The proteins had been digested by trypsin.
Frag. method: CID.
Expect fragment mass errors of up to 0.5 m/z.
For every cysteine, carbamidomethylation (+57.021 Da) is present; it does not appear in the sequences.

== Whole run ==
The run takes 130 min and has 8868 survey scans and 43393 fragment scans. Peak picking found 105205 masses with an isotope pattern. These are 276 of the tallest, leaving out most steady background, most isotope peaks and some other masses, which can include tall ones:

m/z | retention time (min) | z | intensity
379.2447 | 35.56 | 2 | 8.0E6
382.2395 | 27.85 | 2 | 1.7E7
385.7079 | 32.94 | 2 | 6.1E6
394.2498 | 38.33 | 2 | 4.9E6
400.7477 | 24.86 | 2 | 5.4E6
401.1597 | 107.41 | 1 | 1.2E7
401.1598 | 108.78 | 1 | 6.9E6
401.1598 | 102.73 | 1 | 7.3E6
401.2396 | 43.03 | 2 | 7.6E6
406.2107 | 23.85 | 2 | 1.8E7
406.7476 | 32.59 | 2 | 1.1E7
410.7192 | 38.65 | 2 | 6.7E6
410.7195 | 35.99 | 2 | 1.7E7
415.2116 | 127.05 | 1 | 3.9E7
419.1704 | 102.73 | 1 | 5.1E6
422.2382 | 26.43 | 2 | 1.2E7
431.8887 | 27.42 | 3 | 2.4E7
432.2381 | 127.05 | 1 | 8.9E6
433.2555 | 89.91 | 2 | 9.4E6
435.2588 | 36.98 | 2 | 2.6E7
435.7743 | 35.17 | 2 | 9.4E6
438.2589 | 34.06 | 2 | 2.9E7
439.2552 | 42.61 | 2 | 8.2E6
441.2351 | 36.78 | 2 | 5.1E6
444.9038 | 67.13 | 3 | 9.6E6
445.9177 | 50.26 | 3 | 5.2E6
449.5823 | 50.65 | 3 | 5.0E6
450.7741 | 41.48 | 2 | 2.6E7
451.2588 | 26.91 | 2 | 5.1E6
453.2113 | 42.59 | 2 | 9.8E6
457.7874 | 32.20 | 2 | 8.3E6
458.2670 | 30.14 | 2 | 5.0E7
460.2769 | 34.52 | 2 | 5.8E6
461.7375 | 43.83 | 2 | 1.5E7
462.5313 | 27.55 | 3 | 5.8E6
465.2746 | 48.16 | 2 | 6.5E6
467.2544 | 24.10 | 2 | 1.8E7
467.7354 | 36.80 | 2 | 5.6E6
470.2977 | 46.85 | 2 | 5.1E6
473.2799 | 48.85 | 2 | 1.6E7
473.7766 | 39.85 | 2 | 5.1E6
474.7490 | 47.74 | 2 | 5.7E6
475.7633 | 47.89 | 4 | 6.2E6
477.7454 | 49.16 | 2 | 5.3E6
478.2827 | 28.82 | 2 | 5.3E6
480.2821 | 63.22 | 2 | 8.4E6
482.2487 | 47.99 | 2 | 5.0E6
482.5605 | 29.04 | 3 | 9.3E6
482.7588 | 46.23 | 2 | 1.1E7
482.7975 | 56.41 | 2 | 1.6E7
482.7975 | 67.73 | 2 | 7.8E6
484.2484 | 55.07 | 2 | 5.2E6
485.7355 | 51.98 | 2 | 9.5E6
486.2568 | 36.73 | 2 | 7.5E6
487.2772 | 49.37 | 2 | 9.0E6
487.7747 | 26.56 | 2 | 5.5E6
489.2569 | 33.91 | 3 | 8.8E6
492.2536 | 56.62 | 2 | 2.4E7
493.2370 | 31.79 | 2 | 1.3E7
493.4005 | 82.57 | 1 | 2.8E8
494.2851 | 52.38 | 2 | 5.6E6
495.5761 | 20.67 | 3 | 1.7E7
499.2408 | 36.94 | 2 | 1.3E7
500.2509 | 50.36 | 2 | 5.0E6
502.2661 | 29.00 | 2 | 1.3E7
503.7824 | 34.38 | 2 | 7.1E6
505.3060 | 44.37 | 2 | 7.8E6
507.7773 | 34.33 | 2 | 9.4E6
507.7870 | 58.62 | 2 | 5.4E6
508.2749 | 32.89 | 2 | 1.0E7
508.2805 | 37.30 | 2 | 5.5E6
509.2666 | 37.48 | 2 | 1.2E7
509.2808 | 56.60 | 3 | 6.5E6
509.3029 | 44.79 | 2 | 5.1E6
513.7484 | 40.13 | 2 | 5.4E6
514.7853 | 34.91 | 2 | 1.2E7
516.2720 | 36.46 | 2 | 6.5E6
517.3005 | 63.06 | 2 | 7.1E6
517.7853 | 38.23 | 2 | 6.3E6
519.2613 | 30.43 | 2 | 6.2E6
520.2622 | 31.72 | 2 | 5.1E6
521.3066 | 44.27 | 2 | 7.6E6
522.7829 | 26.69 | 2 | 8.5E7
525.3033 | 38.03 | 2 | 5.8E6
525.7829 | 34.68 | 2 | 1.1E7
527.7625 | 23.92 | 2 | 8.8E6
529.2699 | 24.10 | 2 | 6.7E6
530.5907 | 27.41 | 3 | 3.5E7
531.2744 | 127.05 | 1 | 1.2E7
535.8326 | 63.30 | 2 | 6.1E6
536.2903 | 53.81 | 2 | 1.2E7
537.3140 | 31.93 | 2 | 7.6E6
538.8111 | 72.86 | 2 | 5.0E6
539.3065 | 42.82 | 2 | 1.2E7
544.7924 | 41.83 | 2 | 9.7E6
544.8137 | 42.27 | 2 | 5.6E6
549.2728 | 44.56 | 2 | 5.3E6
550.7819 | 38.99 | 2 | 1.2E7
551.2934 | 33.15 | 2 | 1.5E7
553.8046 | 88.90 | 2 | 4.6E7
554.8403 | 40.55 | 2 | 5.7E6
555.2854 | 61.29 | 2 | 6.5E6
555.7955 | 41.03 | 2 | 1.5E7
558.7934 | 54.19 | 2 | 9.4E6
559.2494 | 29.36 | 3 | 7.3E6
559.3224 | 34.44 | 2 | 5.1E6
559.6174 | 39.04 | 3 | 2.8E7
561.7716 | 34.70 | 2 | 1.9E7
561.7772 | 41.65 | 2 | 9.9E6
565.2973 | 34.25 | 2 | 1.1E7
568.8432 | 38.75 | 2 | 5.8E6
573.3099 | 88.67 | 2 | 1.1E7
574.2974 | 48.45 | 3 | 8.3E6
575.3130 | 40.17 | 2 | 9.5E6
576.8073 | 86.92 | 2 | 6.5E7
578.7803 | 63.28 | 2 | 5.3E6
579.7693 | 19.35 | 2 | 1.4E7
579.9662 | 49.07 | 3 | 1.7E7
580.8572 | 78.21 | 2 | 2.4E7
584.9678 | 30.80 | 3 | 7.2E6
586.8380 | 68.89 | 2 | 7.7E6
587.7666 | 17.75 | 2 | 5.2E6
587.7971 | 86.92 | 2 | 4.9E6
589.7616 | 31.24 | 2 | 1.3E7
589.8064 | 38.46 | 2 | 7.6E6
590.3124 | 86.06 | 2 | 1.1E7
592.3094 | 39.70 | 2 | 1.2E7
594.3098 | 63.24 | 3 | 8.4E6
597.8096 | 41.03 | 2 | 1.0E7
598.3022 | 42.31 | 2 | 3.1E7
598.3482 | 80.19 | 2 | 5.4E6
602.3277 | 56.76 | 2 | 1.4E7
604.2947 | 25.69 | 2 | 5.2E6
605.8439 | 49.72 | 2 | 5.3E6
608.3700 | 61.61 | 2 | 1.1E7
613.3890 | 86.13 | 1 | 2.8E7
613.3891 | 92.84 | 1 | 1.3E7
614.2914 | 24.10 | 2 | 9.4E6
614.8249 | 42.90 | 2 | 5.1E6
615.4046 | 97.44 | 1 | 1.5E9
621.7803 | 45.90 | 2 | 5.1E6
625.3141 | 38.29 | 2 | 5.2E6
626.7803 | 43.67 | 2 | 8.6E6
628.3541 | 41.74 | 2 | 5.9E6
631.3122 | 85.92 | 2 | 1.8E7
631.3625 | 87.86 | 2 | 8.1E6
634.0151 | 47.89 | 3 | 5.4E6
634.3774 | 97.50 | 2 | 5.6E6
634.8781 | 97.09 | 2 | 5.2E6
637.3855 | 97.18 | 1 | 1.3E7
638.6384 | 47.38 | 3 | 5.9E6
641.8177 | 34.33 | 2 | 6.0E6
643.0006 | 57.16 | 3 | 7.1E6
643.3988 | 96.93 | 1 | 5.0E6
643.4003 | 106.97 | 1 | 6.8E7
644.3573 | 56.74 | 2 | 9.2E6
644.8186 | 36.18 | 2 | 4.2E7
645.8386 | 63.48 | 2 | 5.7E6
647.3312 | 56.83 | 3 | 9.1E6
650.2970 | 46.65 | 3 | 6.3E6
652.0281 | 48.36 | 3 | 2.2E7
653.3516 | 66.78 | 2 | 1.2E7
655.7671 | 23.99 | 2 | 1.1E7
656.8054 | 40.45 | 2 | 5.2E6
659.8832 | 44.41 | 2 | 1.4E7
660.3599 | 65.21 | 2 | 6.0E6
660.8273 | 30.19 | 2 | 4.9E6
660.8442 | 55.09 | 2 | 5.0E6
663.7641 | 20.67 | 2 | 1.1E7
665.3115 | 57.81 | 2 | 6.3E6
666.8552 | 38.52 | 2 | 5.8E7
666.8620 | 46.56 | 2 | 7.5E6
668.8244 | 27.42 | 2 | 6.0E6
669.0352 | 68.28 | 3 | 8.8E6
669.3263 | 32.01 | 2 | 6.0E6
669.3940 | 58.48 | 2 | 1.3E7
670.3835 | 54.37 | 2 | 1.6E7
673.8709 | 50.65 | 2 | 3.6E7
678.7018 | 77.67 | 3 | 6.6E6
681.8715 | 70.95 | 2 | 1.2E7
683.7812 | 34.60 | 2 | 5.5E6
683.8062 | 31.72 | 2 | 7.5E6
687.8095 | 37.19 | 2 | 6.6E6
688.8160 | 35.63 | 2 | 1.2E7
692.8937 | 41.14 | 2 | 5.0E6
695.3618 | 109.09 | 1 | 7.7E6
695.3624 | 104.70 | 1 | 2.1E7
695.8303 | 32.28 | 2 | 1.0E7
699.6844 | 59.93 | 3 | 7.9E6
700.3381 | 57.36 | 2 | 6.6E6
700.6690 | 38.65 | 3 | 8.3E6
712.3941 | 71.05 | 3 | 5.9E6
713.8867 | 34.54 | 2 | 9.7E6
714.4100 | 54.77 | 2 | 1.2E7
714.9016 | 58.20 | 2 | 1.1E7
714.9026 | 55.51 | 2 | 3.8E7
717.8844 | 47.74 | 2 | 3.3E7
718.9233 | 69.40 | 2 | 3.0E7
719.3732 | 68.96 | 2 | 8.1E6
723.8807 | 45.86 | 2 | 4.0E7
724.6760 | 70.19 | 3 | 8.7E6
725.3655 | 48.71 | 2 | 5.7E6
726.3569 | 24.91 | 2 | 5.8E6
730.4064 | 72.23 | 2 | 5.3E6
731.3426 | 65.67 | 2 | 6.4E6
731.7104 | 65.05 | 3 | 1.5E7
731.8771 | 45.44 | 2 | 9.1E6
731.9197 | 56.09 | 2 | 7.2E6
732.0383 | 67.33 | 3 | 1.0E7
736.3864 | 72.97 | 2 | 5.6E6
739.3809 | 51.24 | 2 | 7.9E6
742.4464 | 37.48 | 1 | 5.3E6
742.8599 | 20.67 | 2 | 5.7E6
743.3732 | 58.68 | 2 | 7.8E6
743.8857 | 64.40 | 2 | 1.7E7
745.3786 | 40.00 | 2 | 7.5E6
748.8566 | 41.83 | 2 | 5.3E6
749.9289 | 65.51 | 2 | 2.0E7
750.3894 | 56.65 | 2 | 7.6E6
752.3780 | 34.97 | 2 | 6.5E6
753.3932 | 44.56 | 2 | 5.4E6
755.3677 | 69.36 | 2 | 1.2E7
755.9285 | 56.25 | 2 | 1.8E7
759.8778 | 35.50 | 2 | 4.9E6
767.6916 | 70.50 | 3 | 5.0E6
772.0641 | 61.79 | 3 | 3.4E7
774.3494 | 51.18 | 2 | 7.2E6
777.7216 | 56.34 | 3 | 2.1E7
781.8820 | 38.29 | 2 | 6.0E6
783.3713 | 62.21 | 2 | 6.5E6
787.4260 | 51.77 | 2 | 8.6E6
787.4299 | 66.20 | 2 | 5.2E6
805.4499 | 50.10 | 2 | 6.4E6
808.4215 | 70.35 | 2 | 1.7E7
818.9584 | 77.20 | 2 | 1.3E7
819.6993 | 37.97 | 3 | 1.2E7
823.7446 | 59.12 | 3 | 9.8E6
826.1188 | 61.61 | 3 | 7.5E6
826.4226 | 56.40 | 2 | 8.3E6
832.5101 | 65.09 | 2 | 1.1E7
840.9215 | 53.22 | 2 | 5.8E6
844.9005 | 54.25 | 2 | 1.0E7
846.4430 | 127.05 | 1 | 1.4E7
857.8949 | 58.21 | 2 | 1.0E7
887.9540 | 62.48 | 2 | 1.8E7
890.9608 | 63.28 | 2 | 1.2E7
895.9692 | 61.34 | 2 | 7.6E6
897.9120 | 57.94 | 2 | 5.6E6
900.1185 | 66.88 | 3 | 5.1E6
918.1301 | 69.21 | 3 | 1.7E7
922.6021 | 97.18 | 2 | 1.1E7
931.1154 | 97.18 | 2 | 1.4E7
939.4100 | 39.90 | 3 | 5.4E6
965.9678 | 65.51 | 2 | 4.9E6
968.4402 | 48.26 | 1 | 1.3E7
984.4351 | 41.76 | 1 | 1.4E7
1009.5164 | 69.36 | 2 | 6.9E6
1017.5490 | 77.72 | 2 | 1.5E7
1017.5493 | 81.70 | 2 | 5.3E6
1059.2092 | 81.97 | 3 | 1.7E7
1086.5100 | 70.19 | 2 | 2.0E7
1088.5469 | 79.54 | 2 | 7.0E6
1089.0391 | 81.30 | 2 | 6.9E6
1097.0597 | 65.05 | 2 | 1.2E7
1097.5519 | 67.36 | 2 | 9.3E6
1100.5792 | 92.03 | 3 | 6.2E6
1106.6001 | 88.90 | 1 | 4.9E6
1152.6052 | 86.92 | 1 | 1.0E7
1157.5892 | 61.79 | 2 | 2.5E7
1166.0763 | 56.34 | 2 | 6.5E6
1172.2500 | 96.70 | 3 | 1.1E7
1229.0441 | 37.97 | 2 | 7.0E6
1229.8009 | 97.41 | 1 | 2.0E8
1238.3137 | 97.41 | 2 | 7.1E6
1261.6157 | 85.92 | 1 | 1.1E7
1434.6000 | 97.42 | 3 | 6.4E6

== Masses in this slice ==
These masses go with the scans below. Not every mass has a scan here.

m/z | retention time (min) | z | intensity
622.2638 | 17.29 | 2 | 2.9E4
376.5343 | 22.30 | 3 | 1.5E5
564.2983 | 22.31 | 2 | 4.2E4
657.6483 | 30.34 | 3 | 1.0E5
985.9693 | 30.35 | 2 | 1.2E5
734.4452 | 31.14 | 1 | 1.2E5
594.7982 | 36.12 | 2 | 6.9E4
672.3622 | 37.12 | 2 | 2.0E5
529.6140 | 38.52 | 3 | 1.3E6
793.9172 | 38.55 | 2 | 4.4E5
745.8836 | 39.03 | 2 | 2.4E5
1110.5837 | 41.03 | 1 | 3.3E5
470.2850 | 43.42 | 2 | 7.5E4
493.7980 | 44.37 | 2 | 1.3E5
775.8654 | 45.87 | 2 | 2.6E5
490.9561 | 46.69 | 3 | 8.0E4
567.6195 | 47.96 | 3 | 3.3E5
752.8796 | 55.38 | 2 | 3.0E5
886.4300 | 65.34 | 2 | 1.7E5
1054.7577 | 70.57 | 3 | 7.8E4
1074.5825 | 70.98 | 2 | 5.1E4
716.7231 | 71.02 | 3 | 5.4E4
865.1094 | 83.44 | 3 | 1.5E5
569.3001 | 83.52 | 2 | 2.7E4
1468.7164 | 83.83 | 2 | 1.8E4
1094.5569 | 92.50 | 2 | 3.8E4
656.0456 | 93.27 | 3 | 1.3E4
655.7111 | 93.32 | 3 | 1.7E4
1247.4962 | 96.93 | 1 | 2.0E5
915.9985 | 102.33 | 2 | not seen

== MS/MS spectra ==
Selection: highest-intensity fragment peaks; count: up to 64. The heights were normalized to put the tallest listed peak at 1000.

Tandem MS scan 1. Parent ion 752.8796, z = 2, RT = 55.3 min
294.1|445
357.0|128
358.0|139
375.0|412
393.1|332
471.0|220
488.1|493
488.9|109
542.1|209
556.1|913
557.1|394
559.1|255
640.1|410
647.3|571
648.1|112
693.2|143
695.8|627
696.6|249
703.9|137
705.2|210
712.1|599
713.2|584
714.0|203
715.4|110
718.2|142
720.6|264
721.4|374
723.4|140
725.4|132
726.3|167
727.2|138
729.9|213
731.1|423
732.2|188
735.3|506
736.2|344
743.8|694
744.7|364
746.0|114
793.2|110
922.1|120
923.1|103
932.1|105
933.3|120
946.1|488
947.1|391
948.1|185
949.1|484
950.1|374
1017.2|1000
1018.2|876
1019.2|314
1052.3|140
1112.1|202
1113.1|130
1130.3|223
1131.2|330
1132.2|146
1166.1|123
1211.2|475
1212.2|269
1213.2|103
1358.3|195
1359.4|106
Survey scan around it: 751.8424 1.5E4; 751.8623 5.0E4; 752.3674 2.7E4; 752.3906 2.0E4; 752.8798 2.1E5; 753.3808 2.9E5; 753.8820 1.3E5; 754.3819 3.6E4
Top candidate: NPYIASM[Oxidation]GVYVFK - 0.99
Assignments: 294.1 is y2 | 357.0 is b3-H2O | 358.0 is b3-NH3 | 375.0 is b3 | 393.1 is y3 | 471.0 is b4-NH3 | 488.1 is b4 | 542.1 is b5-NH3 | 556.1 is y4 | 557.1 is y4 iso1 | 559.1 is b5 | 647.3 is y11 2+ | 695.8 is y12 2+ | 712.1 is y6 | 743.8 is parent-H2O 2+ | 793.2 is b7 | 932.1 is b9-NH3 | 946.1 is y8 | 949.1 is b9 | 950.1 is b9 iso1 | 1017.2 is y9 | 1112.1 is b10 | 1113.1 is b10 iso1 | 1130.3 is y10 | 1211.2 is b11 | 1212.2 is b11 iso1 | 1358.3 is b12 | 1359.4 is b12 iso1

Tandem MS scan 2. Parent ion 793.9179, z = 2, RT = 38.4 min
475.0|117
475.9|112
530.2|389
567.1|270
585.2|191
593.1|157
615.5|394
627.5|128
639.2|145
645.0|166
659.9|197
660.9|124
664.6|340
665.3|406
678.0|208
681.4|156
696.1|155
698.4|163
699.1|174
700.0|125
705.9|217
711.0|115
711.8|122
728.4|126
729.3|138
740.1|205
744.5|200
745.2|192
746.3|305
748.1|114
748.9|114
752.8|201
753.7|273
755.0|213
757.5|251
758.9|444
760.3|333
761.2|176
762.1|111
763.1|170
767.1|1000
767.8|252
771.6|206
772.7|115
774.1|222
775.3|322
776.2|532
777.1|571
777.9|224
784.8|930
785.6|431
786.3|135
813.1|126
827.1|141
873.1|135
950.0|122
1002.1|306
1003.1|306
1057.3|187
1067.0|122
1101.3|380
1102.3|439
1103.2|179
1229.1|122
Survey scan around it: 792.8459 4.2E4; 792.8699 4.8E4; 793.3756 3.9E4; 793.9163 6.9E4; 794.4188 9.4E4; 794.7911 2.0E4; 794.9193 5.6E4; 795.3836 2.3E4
Top candidate: EEVKVEVEDGNVLK - 0.99
Assignments: 530.2 is y5 | 567.1 is b5-H2O | 585.2 is b5 | 615.5 is y11 2+ | 645.0 is y6 | 664.6 is y12 2+ | 696.1 is b6-H2O | 729.3 is y13 2+ | 774.1 is y7 | 784.8 is parent-H2O 2+ | 785.6 is parent-NH3 2+ | 813.1 is b7 | 873.1 is y8 | 1002.1 is y9 | 1057.3 is b9 | 1101.3 is y10

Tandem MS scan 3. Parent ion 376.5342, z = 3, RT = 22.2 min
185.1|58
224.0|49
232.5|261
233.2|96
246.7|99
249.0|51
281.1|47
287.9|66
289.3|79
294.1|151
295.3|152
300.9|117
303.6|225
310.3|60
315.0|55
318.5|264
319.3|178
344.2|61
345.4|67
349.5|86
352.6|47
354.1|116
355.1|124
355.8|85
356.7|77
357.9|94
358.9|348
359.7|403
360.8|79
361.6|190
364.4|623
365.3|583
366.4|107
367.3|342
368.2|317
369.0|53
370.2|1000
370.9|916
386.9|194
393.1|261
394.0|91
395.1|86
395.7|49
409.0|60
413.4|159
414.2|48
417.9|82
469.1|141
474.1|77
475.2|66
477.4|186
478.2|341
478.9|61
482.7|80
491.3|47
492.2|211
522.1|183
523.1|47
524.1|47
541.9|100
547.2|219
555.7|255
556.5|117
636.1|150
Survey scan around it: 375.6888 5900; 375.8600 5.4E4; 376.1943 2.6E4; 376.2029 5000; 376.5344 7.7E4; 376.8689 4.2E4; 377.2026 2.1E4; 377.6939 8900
Top candidate: YKTENFVAR - 0.85
Assignments: 246.7 is y4 2+ | 303.6 is y5 2+ | 318.5 is b5 2+ | 393.1 is b3 | 394.0 is b3 iso1 | 477.4 is b8 2+ | 482.7 is y8 2+ | 492.2 is y4 | 522.1 is b4 | 523.1 is b4 iso1 | 636.1 is b5

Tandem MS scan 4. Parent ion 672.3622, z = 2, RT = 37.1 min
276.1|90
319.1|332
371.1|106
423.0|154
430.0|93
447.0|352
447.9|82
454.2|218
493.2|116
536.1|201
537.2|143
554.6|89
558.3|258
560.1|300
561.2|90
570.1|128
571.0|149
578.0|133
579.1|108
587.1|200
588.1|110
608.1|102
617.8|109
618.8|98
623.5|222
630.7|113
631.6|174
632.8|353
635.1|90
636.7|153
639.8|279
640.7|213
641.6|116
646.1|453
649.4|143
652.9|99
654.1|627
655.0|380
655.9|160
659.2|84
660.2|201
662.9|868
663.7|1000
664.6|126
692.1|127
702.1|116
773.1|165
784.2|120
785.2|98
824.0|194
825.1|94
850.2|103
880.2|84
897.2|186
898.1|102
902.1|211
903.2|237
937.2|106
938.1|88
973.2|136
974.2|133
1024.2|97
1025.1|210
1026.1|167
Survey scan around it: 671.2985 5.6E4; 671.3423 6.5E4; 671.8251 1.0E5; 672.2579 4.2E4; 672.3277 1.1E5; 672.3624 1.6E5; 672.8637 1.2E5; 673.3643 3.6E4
Top candidate: VAEAAENVLQTAK - 0.99
Assignments: 319.1 is y3 | 371.1 is b4 | 447.0 is y4 | 447.9 is y4 iso1 | 560.1 is y5 | 561.2 is y5 iso1 | 571.0 is b6 | 587.1 is y11 2+ | 659.2 is y6 | 662.9 is parent-H2O 2+ | 773.1 is y7 | 784.2 is b8 | 880.2 is b9-NH3 | 897.2 is b9 | 898.1 is b9 iso1 | 902.1 is y8 | 973.2 is y9 | 1025.1 is b10 | 1026.1 is b10 iso1

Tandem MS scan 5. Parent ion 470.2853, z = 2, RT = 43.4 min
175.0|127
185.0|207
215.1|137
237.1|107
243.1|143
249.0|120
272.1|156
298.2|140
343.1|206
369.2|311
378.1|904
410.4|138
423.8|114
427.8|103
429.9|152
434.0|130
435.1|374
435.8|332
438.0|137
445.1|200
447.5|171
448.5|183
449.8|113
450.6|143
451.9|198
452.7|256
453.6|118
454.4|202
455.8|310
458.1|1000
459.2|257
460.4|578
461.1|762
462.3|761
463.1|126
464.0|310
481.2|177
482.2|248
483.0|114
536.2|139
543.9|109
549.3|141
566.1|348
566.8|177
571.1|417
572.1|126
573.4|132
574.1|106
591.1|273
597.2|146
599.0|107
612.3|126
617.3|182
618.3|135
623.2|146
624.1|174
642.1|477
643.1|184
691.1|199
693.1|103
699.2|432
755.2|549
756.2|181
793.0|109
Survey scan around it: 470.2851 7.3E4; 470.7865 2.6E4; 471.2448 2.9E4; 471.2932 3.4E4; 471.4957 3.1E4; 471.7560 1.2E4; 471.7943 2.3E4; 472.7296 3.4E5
Top candidate: IAIALDAPR - 0.99
Assignments: 175.0 is y1 | 185.0 is b2 | 272.1 is y2 | 298.2 is b3 | 343.1 is y3 | 369.2 is b4 | 378.1 is y7 2+ | 458.1 is y4 | 459.2 is y4 iso1 | 461.1 is parent-H2O 2+ | 482.2 is b5 | 571.1 is y5 | 572.1 is y5 iso1 | 597.2 is b6 | 642.1 is y6 | 643.1 is y6 iso1 | 755.2 is y7 | 756.2 is y7 iso1

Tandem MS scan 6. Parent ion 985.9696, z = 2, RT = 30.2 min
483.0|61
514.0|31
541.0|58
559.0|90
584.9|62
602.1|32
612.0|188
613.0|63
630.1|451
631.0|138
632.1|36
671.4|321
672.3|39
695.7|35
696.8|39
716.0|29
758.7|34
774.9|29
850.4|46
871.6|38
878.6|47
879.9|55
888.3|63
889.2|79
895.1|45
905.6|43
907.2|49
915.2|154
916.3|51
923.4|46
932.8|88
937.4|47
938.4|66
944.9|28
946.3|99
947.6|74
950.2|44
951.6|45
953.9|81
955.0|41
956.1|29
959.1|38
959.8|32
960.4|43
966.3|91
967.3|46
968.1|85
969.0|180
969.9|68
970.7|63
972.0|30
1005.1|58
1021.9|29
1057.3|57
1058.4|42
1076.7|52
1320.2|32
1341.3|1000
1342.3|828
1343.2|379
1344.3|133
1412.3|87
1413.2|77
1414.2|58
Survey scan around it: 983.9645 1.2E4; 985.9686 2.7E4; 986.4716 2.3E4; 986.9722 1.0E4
Top candidate: AAEESAAPPAATEGEASAAAAK - 0.90
Assignments: 541.0 is b6-H2O | 559.0 is b6 | 602.1 is a7 | 612.0 is b7-H2O | 613.0 is b7-H2O iso1 | 630.1 is b7 | 631.0 is b7 iso1 | 671.4 is y15 2+ | 895.1 is b10 | 915.2 is y20 2+ | 966.3 is b11 | 967.3 is b11 iso1 | 1341.3 is y15 | 1342.3 is y15 iso1 | 1412.3 is y16 | 1413.2 is y16 iso1

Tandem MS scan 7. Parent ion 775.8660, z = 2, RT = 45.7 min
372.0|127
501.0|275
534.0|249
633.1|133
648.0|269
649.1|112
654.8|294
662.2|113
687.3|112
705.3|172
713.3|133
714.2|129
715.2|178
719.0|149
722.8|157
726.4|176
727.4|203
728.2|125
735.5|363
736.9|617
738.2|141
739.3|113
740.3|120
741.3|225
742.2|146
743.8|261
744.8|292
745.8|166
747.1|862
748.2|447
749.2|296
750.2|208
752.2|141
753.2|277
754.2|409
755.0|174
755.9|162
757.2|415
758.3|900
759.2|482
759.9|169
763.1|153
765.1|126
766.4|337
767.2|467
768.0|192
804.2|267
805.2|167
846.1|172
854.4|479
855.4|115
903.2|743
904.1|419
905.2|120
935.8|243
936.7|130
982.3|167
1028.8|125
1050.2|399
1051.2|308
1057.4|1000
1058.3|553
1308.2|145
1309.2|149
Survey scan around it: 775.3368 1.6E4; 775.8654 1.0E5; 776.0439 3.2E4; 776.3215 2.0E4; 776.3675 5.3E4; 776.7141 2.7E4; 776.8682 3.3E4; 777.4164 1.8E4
Top candidate: LEEEFGVNVEEEK - 0.99
Assignments: 372.0 is b3 | 501.0 is b4 | 534.0 is y4 | 633.1 is y5 | 648.0 is b5 | 649.1 is b5 iso1 | 654.8 is y11 2+ | 747.1 is y6 | 748.2 is y6 iso1 | 766.4 is parent-H2O 2+ | 804.2 is b7 | 805.2 is b7 iso1 | 846.1 is y7 | 903.2 is y8 | 904.1 is y8 iso1 | 1050.2 is y9 | 1051.2 is y9 iso1

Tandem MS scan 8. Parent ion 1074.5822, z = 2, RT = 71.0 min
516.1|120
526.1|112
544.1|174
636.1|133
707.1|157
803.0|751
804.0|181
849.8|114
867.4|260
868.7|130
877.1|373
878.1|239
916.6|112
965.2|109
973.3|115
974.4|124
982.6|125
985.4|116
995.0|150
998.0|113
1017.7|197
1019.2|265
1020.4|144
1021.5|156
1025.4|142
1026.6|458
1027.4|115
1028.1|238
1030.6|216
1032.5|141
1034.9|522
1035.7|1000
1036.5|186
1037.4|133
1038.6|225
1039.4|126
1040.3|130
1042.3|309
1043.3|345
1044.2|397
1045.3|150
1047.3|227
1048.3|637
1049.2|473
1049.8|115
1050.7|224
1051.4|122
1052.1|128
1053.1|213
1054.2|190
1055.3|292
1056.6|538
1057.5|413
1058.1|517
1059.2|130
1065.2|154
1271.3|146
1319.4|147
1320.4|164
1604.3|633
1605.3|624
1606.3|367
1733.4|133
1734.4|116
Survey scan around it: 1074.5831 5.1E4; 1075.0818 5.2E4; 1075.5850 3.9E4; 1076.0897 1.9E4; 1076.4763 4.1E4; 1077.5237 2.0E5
Top candidate: TTLVEPTSGNTGIGLAFIAASK - 0.90
Assignments: 516.1 is a5 | 526.1 is b5-H2O | 544.1 is b5 | 636.1 is y6 | 707.1 is y7 | 803.0 is y17 2+ | 867.4 is y18 2+ | 877.1 is y9 | 878.1 is y9 iso1 | 973.3 is y20 2+ or y10-NH3 | 1047.3 is y11 | 1065.2 is parent-H2O 2+ | 1271.3 is b13 | 1319.4 is y14

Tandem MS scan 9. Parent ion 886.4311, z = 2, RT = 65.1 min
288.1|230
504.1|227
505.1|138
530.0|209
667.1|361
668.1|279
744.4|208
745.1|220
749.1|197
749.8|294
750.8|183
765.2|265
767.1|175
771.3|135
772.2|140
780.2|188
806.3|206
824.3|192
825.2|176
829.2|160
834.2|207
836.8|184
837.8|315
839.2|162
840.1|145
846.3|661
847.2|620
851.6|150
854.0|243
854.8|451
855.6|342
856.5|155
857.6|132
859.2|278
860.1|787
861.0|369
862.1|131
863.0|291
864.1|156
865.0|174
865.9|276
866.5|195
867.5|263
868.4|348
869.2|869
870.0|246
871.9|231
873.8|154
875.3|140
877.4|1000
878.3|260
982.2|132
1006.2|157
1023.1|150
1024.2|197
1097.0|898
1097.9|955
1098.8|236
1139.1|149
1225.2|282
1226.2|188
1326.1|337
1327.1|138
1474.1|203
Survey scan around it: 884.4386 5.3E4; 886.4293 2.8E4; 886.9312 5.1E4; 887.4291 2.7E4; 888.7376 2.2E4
Top candidate: QGLFTSDQDLYTDLR - 0.99
Assignments: 288.1 is y2 | 504.1 is y4 | 530.0 is b5-NH3 | 667.1 is y5 | 749.1 is b7 | 780.2 is y6 | 859.2 is b8-H2O | 877.4 is parent-H2O 2+ | 1023.1 is y8 | 1225.2 is y10 | 1226.2 is y10 iso1 | 1326.1 is y11 | 1327.1 is y11 iso1

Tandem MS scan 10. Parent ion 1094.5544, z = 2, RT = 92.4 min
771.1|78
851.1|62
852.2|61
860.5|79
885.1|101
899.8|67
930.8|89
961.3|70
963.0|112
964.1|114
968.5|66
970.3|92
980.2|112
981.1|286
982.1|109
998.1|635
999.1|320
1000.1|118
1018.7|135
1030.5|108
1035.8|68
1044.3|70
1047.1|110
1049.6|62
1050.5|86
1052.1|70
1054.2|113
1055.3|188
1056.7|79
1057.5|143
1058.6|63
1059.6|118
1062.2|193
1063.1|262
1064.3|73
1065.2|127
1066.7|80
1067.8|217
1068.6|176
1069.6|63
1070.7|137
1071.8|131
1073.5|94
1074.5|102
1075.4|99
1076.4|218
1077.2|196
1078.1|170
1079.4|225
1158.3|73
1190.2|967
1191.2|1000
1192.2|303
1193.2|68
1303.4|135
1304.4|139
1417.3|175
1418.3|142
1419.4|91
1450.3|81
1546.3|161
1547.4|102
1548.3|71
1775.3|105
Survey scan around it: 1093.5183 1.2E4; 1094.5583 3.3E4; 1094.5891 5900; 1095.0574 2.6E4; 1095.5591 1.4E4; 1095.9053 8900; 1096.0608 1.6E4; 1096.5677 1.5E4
Top candidate: NEAVDLENIPIEEVFESLK - 0.90
Assignments: 771.1 is b7 | 851.1 is y7 | 885.1 is b8 | 980.2 is y8 | 981.1 is b9-NH3 | 982.1 is b9-NH3 iso1 | 998.1 is b9 | 999.1 is b9 iso1 | 1190.2 is y10 | 1191.2 is b11-NH3 | 1192.2 is b11-NH3 iso1 | 1303.4 is y11 | 1417.3 is y12 | 1418.3 is y12 iso1 | 1546.3 is y13

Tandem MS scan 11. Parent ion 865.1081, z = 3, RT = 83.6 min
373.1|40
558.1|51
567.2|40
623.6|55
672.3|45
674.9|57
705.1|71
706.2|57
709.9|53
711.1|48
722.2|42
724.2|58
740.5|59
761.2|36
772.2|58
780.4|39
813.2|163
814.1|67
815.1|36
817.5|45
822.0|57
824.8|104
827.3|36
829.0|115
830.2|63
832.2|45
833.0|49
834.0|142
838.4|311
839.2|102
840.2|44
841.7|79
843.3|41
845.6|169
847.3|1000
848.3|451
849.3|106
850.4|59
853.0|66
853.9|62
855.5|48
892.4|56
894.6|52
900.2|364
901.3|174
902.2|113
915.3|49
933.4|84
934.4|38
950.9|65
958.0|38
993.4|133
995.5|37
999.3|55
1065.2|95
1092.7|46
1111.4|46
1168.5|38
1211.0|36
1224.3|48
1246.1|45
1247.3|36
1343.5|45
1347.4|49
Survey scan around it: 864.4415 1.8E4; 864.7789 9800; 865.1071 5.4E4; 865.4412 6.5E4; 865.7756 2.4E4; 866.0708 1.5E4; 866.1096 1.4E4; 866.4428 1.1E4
Top candidate: NPDDYTQVSLIYANVSPDDILLK - 0.90
Assignments: 373.1 is y3 | 623.6 is b11 2+ | 705.1 is b12 2+ | 813.2 is y7 | 814.1 is y7 iso1 | 834.0 is b7 | 838.4 is b15-H2O 2+ | 847.3 is b15 2+ | 900.2 is y8 | 901.3 is y8 iso1 | 933.4 is b8 | 934.4 is b8 iso1 | 999.3 is y9 | 1347.4 is y12

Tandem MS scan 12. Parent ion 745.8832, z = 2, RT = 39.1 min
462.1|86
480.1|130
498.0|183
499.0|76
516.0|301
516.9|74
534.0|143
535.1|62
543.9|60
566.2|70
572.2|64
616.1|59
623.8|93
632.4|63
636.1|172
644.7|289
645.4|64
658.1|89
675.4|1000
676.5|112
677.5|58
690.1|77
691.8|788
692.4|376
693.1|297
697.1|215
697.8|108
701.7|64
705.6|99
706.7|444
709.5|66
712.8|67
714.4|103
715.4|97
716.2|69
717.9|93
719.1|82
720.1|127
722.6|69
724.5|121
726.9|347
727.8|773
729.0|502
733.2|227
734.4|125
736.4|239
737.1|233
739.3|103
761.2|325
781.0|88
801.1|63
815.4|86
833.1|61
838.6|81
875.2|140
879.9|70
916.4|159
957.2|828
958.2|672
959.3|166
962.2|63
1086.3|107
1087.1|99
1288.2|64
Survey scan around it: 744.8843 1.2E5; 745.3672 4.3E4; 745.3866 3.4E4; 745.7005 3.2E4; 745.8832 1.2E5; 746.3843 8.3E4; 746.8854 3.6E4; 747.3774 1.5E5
Top candidate: TTTTEPVADIDVTK - 0.65
Assignments: 462.1 is y4 | 516.0 is b5-H2O | 516.9 is b5-H2O iso1 | 534.0 is b5 | 535.1 is b5 iso1 | 543.9 is y10 2+ | 644.7 is y12 2+ | 690.1 is y6 | 761.2 is y7 | 801.1 is b8 | 916.4 is b9 | 957.2 is y9 | 1086.3 is y10

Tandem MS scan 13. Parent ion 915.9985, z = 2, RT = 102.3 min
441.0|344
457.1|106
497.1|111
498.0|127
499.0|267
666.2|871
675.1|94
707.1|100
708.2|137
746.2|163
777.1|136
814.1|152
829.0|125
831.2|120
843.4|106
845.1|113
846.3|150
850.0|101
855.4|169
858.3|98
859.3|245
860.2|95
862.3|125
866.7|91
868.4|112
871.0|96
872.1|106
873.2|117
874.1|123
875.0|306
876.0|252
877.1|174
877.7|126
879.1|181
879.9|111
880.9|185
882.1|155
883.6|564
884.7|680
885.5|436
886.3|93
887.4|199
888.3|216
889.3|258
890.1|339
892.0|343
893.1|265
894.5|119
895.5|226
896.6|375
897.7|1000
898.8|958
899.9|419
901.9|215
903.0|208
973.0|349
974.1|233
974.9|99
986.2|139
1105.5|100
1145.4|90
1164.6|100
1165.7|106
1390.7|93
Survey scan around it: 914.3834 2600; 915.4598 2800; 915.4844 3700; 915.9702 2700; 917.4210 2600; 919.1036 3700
Top candidate: not identified

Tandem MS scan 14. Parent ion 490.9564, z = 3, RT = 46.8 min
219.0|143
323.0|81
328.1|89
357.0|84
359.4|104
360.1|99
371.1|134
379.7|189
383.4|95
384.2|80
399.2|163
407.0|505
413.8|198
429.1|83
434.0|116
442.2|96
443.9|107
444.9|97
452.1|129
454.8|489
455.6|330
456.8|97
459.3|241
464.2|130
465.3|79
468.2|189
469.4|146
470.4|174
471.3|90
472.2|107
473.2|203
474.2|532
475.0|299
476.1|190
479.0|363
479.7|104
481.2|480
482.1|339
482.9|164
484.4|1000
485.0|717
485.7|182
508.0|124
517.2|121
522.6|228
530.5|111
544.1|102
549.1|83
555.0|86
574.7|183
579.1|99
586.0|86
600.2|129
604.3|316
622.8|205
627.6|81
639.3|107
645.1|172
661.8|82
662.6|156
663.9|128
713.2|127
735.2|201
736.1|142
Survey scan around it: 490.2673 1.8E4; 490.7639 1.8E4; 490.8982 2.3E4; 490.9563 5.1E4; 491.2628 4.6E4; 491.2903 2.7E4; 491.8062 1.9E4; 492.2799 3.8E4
Top candidate: unknown

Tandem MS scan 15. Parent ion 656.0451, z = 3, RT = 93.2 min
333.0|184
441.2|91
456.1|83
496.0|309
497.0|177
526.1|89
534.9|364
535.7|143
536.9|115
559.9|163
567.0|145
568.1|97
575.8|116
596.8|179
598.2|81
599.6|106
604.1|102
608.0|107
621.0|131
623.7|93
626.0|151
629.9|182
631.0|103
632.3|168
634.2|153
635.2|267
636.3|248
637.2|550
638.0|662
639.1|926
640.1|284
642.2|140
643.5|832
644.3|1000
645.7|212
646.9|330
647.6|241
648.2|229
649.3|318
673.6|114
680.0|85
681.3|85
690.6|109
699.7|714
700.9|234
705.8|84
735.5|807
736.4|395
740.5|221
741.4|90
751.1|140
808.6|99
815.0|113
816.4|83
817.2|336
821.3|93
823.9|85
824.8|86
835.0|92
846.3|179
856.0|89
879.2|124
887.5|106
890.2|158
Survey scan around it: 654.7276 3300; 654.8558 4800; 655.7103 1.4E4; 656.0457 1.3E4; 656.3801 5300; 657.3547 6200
Top candidate: QLALLYLATVQAIAYGTR picked at isotope +1 - 0.80
Assignments: 496.0 is y4 | 534.9 is b10-H2O 2+ | 575.8 is y11 2+ | 608.0 is b11 2+ | 632.3 is y12 2+ | 643.5 is b12 2+ | 699.7 is b13 2+ | 735.5 is b14 2+ | 817.2 is b15 2+

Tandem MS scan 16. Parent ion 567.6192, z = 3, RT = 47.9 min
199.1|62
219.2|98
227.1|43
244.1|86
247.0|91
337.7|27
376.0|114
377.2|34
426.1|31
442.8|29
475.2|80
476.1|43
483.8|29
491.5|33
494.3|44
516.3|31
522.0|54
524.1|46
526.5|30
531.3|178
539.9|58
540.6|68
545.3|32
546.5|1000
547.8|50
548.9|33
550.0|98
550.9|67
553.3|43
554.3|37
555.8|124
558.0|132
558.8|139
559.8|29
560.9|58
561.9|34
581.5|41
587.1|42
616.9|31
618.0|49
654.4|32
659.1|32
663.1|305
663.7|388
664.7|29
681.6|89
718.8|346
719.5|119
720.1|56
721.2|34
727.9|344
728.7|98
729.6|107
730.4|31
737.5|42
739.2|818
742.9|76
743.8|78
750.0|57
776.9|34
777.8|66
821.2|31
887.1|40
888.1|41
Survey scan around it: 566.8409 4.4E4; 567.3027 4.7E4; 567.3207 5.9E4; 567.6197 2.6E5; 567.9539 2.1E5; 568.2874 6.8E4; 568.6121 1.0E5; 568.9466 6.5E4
Top candidate: M[Oxidation]VEPQHLDQLLHPQ - 0.99
Assignments: 219.2 is a2 | 244.1 is y2 | 247.0 is b2 | 376.0 is b3 | 377.2 is b3 iso1 | 494.3 is y4 | 663.7 is y11 2+ | 718.8 is y12-H2O 2+ | 727.9 is y12 2+ | 729.6 is b12 2+

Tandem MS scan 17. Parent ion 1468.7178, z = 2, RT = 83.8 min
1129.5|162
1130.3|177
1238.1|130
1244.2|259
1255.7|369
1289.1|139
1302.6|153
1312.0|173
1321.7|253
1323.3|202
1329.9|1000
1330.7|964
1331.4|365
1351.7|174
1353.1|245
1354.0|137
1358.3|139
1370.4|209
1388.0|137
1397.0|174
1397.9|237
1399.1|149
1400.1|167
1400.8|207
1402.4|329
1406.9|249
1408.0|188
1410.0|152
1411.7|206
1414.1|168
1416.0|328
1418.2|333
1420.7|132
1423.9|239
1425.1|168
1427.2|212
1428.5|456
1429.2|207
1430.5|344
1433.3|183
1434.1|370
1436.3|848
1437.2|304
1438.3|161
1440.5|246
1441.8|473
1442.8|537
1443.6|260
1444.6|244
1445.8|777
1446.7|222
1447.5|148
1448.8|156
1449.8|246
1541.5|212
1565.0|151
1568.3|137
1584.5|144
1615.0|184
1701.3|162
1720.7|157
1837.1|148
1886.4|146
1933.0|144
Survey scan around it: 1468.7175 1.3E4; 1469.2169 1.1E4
Top candidate: none found

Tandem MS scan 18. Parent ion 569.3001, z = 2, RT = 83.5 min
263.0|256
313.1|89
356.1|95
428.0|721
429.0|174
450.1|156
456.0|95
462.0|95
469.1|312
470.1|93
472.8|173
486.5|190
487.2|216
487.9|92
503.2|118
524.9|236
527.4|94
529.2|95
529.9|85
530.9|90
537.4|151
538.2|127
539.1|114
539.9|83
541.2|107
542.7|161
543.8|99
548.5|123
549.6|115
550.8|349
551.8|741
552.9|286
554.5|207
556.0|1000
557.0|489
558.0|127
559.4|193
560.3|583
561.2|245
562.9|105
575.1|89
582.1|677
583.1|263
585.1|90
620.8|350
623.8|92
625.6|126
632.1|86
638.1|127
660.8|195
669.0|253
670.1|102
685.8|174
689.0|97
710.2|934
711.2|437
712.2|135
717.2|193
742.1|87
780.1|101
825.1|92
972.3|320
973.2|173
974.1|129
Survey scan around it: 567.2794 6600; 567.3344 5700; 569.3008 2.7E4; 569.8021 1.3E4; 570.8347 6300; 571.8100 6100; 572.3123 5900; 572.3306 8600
Top candidate: VQQLLQDFF - 0.98
Assignments: 356.1 is b3 | 428.0 is y3 | 429.0 is y3 iso1 | 469.1 is b4 | 470.1 is b4 iso1 | 556.0 is y4 | 557.0 is y4 iso1 | 560.3 is parent-H2O 2+ | 582.1 is b5 | 583.1 is b5 iso1 | 669.0 is y5 | 670.1 is y5 iso1 | 710.2 is b6 | 711.2 is b6 iso1 | 972.3 is b8 | 973.2 is b8 iso1

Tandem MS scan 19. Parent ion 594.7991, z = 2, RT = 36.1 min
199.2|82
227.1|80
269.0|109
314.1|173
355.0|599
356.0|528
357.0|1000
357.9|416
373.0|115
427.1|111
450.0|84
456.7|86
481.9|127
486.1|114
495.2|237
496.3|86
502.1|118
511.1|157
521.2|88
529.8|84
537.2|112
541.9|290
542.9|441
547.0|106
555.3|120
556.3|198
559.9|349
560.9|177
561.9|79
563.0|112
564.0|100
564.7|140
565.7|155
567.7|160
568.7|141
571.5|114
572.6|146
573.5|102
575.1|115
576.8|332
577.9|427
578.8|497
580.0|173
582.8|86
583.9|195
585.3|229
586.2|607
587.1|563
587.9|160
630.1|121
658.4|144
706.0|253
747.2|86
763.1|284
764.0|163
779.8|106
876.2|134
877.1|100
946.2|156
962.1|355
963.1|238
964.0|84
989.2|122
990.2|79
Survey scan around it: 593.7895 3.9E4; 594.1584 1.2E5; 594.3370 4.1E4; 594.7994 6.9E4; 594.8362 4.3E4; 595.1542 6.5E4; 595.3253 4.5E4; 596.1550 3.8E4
Top candidate: unknown

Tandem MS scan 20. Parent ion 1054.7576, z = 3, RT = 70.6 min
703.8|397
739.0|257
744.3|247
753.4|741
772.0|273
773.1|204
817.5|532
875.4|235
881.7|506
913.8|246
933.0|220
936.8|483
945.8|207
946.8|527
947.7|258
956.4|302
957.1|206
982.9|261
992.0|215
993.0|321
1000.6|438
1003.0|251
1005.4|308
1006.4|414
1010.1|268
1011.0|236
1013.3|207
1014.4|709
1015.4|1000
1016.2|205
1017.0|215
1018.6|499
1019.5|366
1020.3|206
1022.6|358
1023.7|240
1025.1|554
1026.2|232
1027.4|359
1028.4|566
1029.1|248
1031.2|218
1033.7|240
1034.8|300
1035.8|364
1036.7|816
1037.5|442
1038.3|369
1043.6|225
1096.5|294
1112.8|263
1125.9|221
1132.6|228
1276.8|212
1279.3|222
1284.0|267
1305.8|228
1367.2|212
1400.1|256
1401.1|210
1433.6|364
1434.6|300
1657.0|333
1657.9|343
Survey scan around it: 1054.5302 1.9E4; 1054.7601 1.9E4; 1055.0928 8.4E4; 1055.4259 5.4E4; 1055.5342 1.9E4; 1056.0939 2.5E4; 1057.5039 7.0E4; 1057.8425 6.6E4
Top candidate: EDLAALEKDYEEVGAEGAEDDEGEDGEDY - 0.45; or EDLAALEKDYEEVGAEGAEDDEGDDEGEY - 0.45
Assignments, assuming the first: 703.8 is b12 2+ | 753.4 is b13 2+ | 817.5 is b15 2+ | 881.7 is b16 2+ | 945.8 is b18 2+ | 1028.4 is y9 | 1125.9 is b21 2+ | 1433.6 is b27 2+

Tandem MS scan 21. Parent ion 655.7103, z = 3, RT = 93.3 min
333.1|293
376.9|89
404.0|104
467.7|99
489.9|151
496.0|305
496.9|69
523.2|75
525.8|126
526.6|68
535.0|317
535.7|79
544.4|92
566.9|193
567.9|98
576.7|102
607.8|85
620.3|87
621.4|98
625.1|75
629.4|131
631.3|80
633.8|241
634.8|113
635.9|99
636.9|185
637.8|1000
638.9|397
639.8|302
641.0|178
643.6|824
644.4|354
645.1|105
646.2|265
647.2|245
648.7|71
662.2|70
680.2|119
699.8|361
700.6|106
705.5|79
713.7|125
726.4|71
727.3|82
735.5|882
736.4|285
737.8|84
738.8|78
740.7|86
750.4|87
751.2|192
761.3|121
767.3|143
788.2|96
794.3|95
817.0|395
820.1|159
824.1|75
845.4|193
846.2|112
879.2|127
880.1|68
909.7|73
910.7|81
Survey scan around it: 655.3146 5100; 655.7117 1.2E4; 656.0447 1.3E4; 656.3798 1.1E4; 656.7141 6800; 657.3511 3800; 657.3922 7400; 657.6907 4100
Top candidate: QLALLYLATVQAIAYGTR - 0.90
Assignments: 333.1 is y3 | 489.9 is y9 2+ | 496.0 is y4 | 496.9 is y4 iso1 | 607.8 is b11 2+ | 643.6 is b12 2+ | 662.2 is y6-H2O | 680.2 is y6 | 699.8 is b13 2+ | 713.7 is y13 2+ | 726.4 is b14-H2O 2+ | 735.5 is b14 2+ | 751.2 is y7 | 817.0 is b15 2+ | 845.4 is b16 2+ | 879.2 is y8 | 880.1 is y8 iso1

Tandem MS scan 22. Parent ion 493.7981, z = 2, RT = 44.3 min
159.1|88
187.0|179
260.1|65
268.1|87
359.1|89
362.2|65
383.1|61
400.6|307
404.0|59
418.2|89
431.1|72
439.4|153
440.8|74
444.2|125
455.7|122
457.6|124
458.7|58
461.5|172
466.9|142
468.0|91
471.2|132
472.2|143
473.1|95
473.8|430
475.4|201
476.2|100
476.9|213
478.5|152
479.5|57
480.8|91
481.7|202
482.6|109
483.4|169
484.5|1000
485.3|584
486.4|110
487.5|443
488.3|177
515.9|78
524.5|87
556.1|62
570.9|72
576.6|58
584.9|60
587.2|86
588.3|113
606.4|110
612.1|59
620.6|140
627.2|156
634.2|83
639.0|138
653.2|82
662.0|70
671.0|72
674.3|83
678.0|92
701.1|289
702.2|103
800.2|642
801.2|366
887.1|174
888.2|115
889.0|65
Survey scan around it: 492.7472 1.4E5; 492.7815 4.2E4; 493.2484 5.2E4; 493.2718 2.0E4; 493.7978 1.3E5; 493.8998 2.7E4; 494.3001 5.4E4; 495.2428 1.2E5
Top candidate: VSVNDLVIK - 0.90
Assignments: 159.1 is a2 | 187.0 is b2 | 260.1 is y2 | 268.1 is b3-H2O | 359.1 is y3 | 383.1 is b4-NH3 | 400.6 is y7 2+ | 444.2 is y8 2+ | 472.2 is y4 | 484.5 is parent-H2O 2+ | 587.2 is y5 | 701.1 is y6 | 702.2 is y6 iso1 | 800.2 is y7 | 801.2 is y7 iso1

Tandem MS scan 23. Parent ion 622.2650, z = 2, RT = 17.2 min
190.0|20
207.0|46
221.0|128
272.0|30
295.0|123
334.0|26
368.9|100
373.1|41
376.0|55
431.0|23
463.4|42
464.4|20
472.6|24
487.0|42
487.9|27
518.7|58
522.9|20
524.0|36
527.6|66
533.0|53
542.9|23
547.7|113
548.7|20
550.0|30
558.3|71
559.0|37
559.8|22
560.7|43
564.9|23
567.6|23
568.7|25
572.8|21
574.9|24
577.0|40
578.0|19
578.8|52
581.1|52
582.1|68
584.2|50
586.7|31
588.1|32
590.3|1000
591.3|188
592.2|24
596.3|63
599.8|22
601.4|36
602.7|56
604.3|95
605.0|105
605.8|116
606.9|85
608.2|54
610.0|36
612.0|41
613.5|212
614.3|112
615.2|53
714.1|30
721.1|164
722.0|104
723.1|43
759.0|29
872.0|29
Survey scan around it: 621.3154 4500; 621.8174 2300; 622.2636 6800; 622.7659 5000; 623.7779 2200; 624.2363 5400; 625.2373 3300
Top candidate: [Acetyl]-M[Oxidation]EGM[Oxidation]PHNTPR - 0.90
Assignments: 190.0 is b1 | 272.0 is y2 | 373.1 is y3 | 376.0 is b3 | 613.5 is parent-H2O 2+ | 721.1 is y6

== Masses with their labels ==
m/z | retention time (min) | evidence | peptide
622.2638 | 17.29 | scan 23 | [Acetyl]-M[Oxidation]EGM[Oxidation]PHNTPR
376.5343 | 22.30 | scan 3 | YKTENFVAR
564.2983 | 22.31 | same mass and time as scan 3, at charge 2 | YKTENFVAR
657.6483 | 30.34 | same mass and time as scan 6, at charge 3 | AAEESAAPPAATEGEASAAAAK
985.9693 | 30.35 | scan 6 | AAEESAAPPAATEGEASAAAAK
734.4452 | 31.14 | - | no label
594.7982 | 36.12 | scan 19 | no label
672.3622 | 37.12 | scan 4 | VAEAAENVLQTAK
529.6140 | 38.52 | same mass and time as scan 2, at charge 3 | EEVKVEVEDGNVLK
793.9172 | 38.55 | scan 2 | EEVKVEVEDGNVLK
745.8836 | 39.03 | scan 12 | TTTTEPVADIDVTK (uncertain)
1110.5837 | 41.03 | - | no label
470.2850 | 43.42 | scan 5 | IAIALDAPR
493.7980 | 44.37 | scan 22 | VSVNDLVIK
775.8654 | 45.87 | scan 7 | LEEEFGVNVEEEK
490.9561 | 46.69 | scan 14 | no label
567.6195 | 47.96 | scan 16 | M[Oxidation]VEPQHLDQLLHPQ
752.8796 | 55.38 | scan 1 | NPYIASM[Oxidation]GVYVFK
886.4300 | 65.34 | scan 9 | QGLFTSDQDLYTDLR
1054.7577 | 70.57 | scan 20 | EDLAALEKDYEEVGAEGAEDDEGEDGEDY (only a guess)
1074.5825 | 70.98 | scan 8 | TTLVEPTSGNTGIGLAFIAASK
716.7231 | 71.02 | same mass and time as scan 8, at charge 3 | TTLVEPTSGNTGIGLAFIAASK
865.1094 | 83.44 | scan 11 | NPDDYTQVSLIYANVSPDDILLK
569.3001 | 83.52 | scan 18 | VQQLLQDFF
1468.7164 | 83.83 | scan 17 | no label
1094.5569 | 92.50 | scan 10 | NEAVDLENIPIEEVFESLK
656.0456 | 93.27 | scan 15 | QLALLYLATVQAIAYGTR picked at isotope +1 (uncertain)
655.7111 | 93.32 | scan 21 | QLALLYLATVQAIAYGTR
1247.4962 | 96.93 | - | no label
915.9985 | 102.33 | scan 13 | no label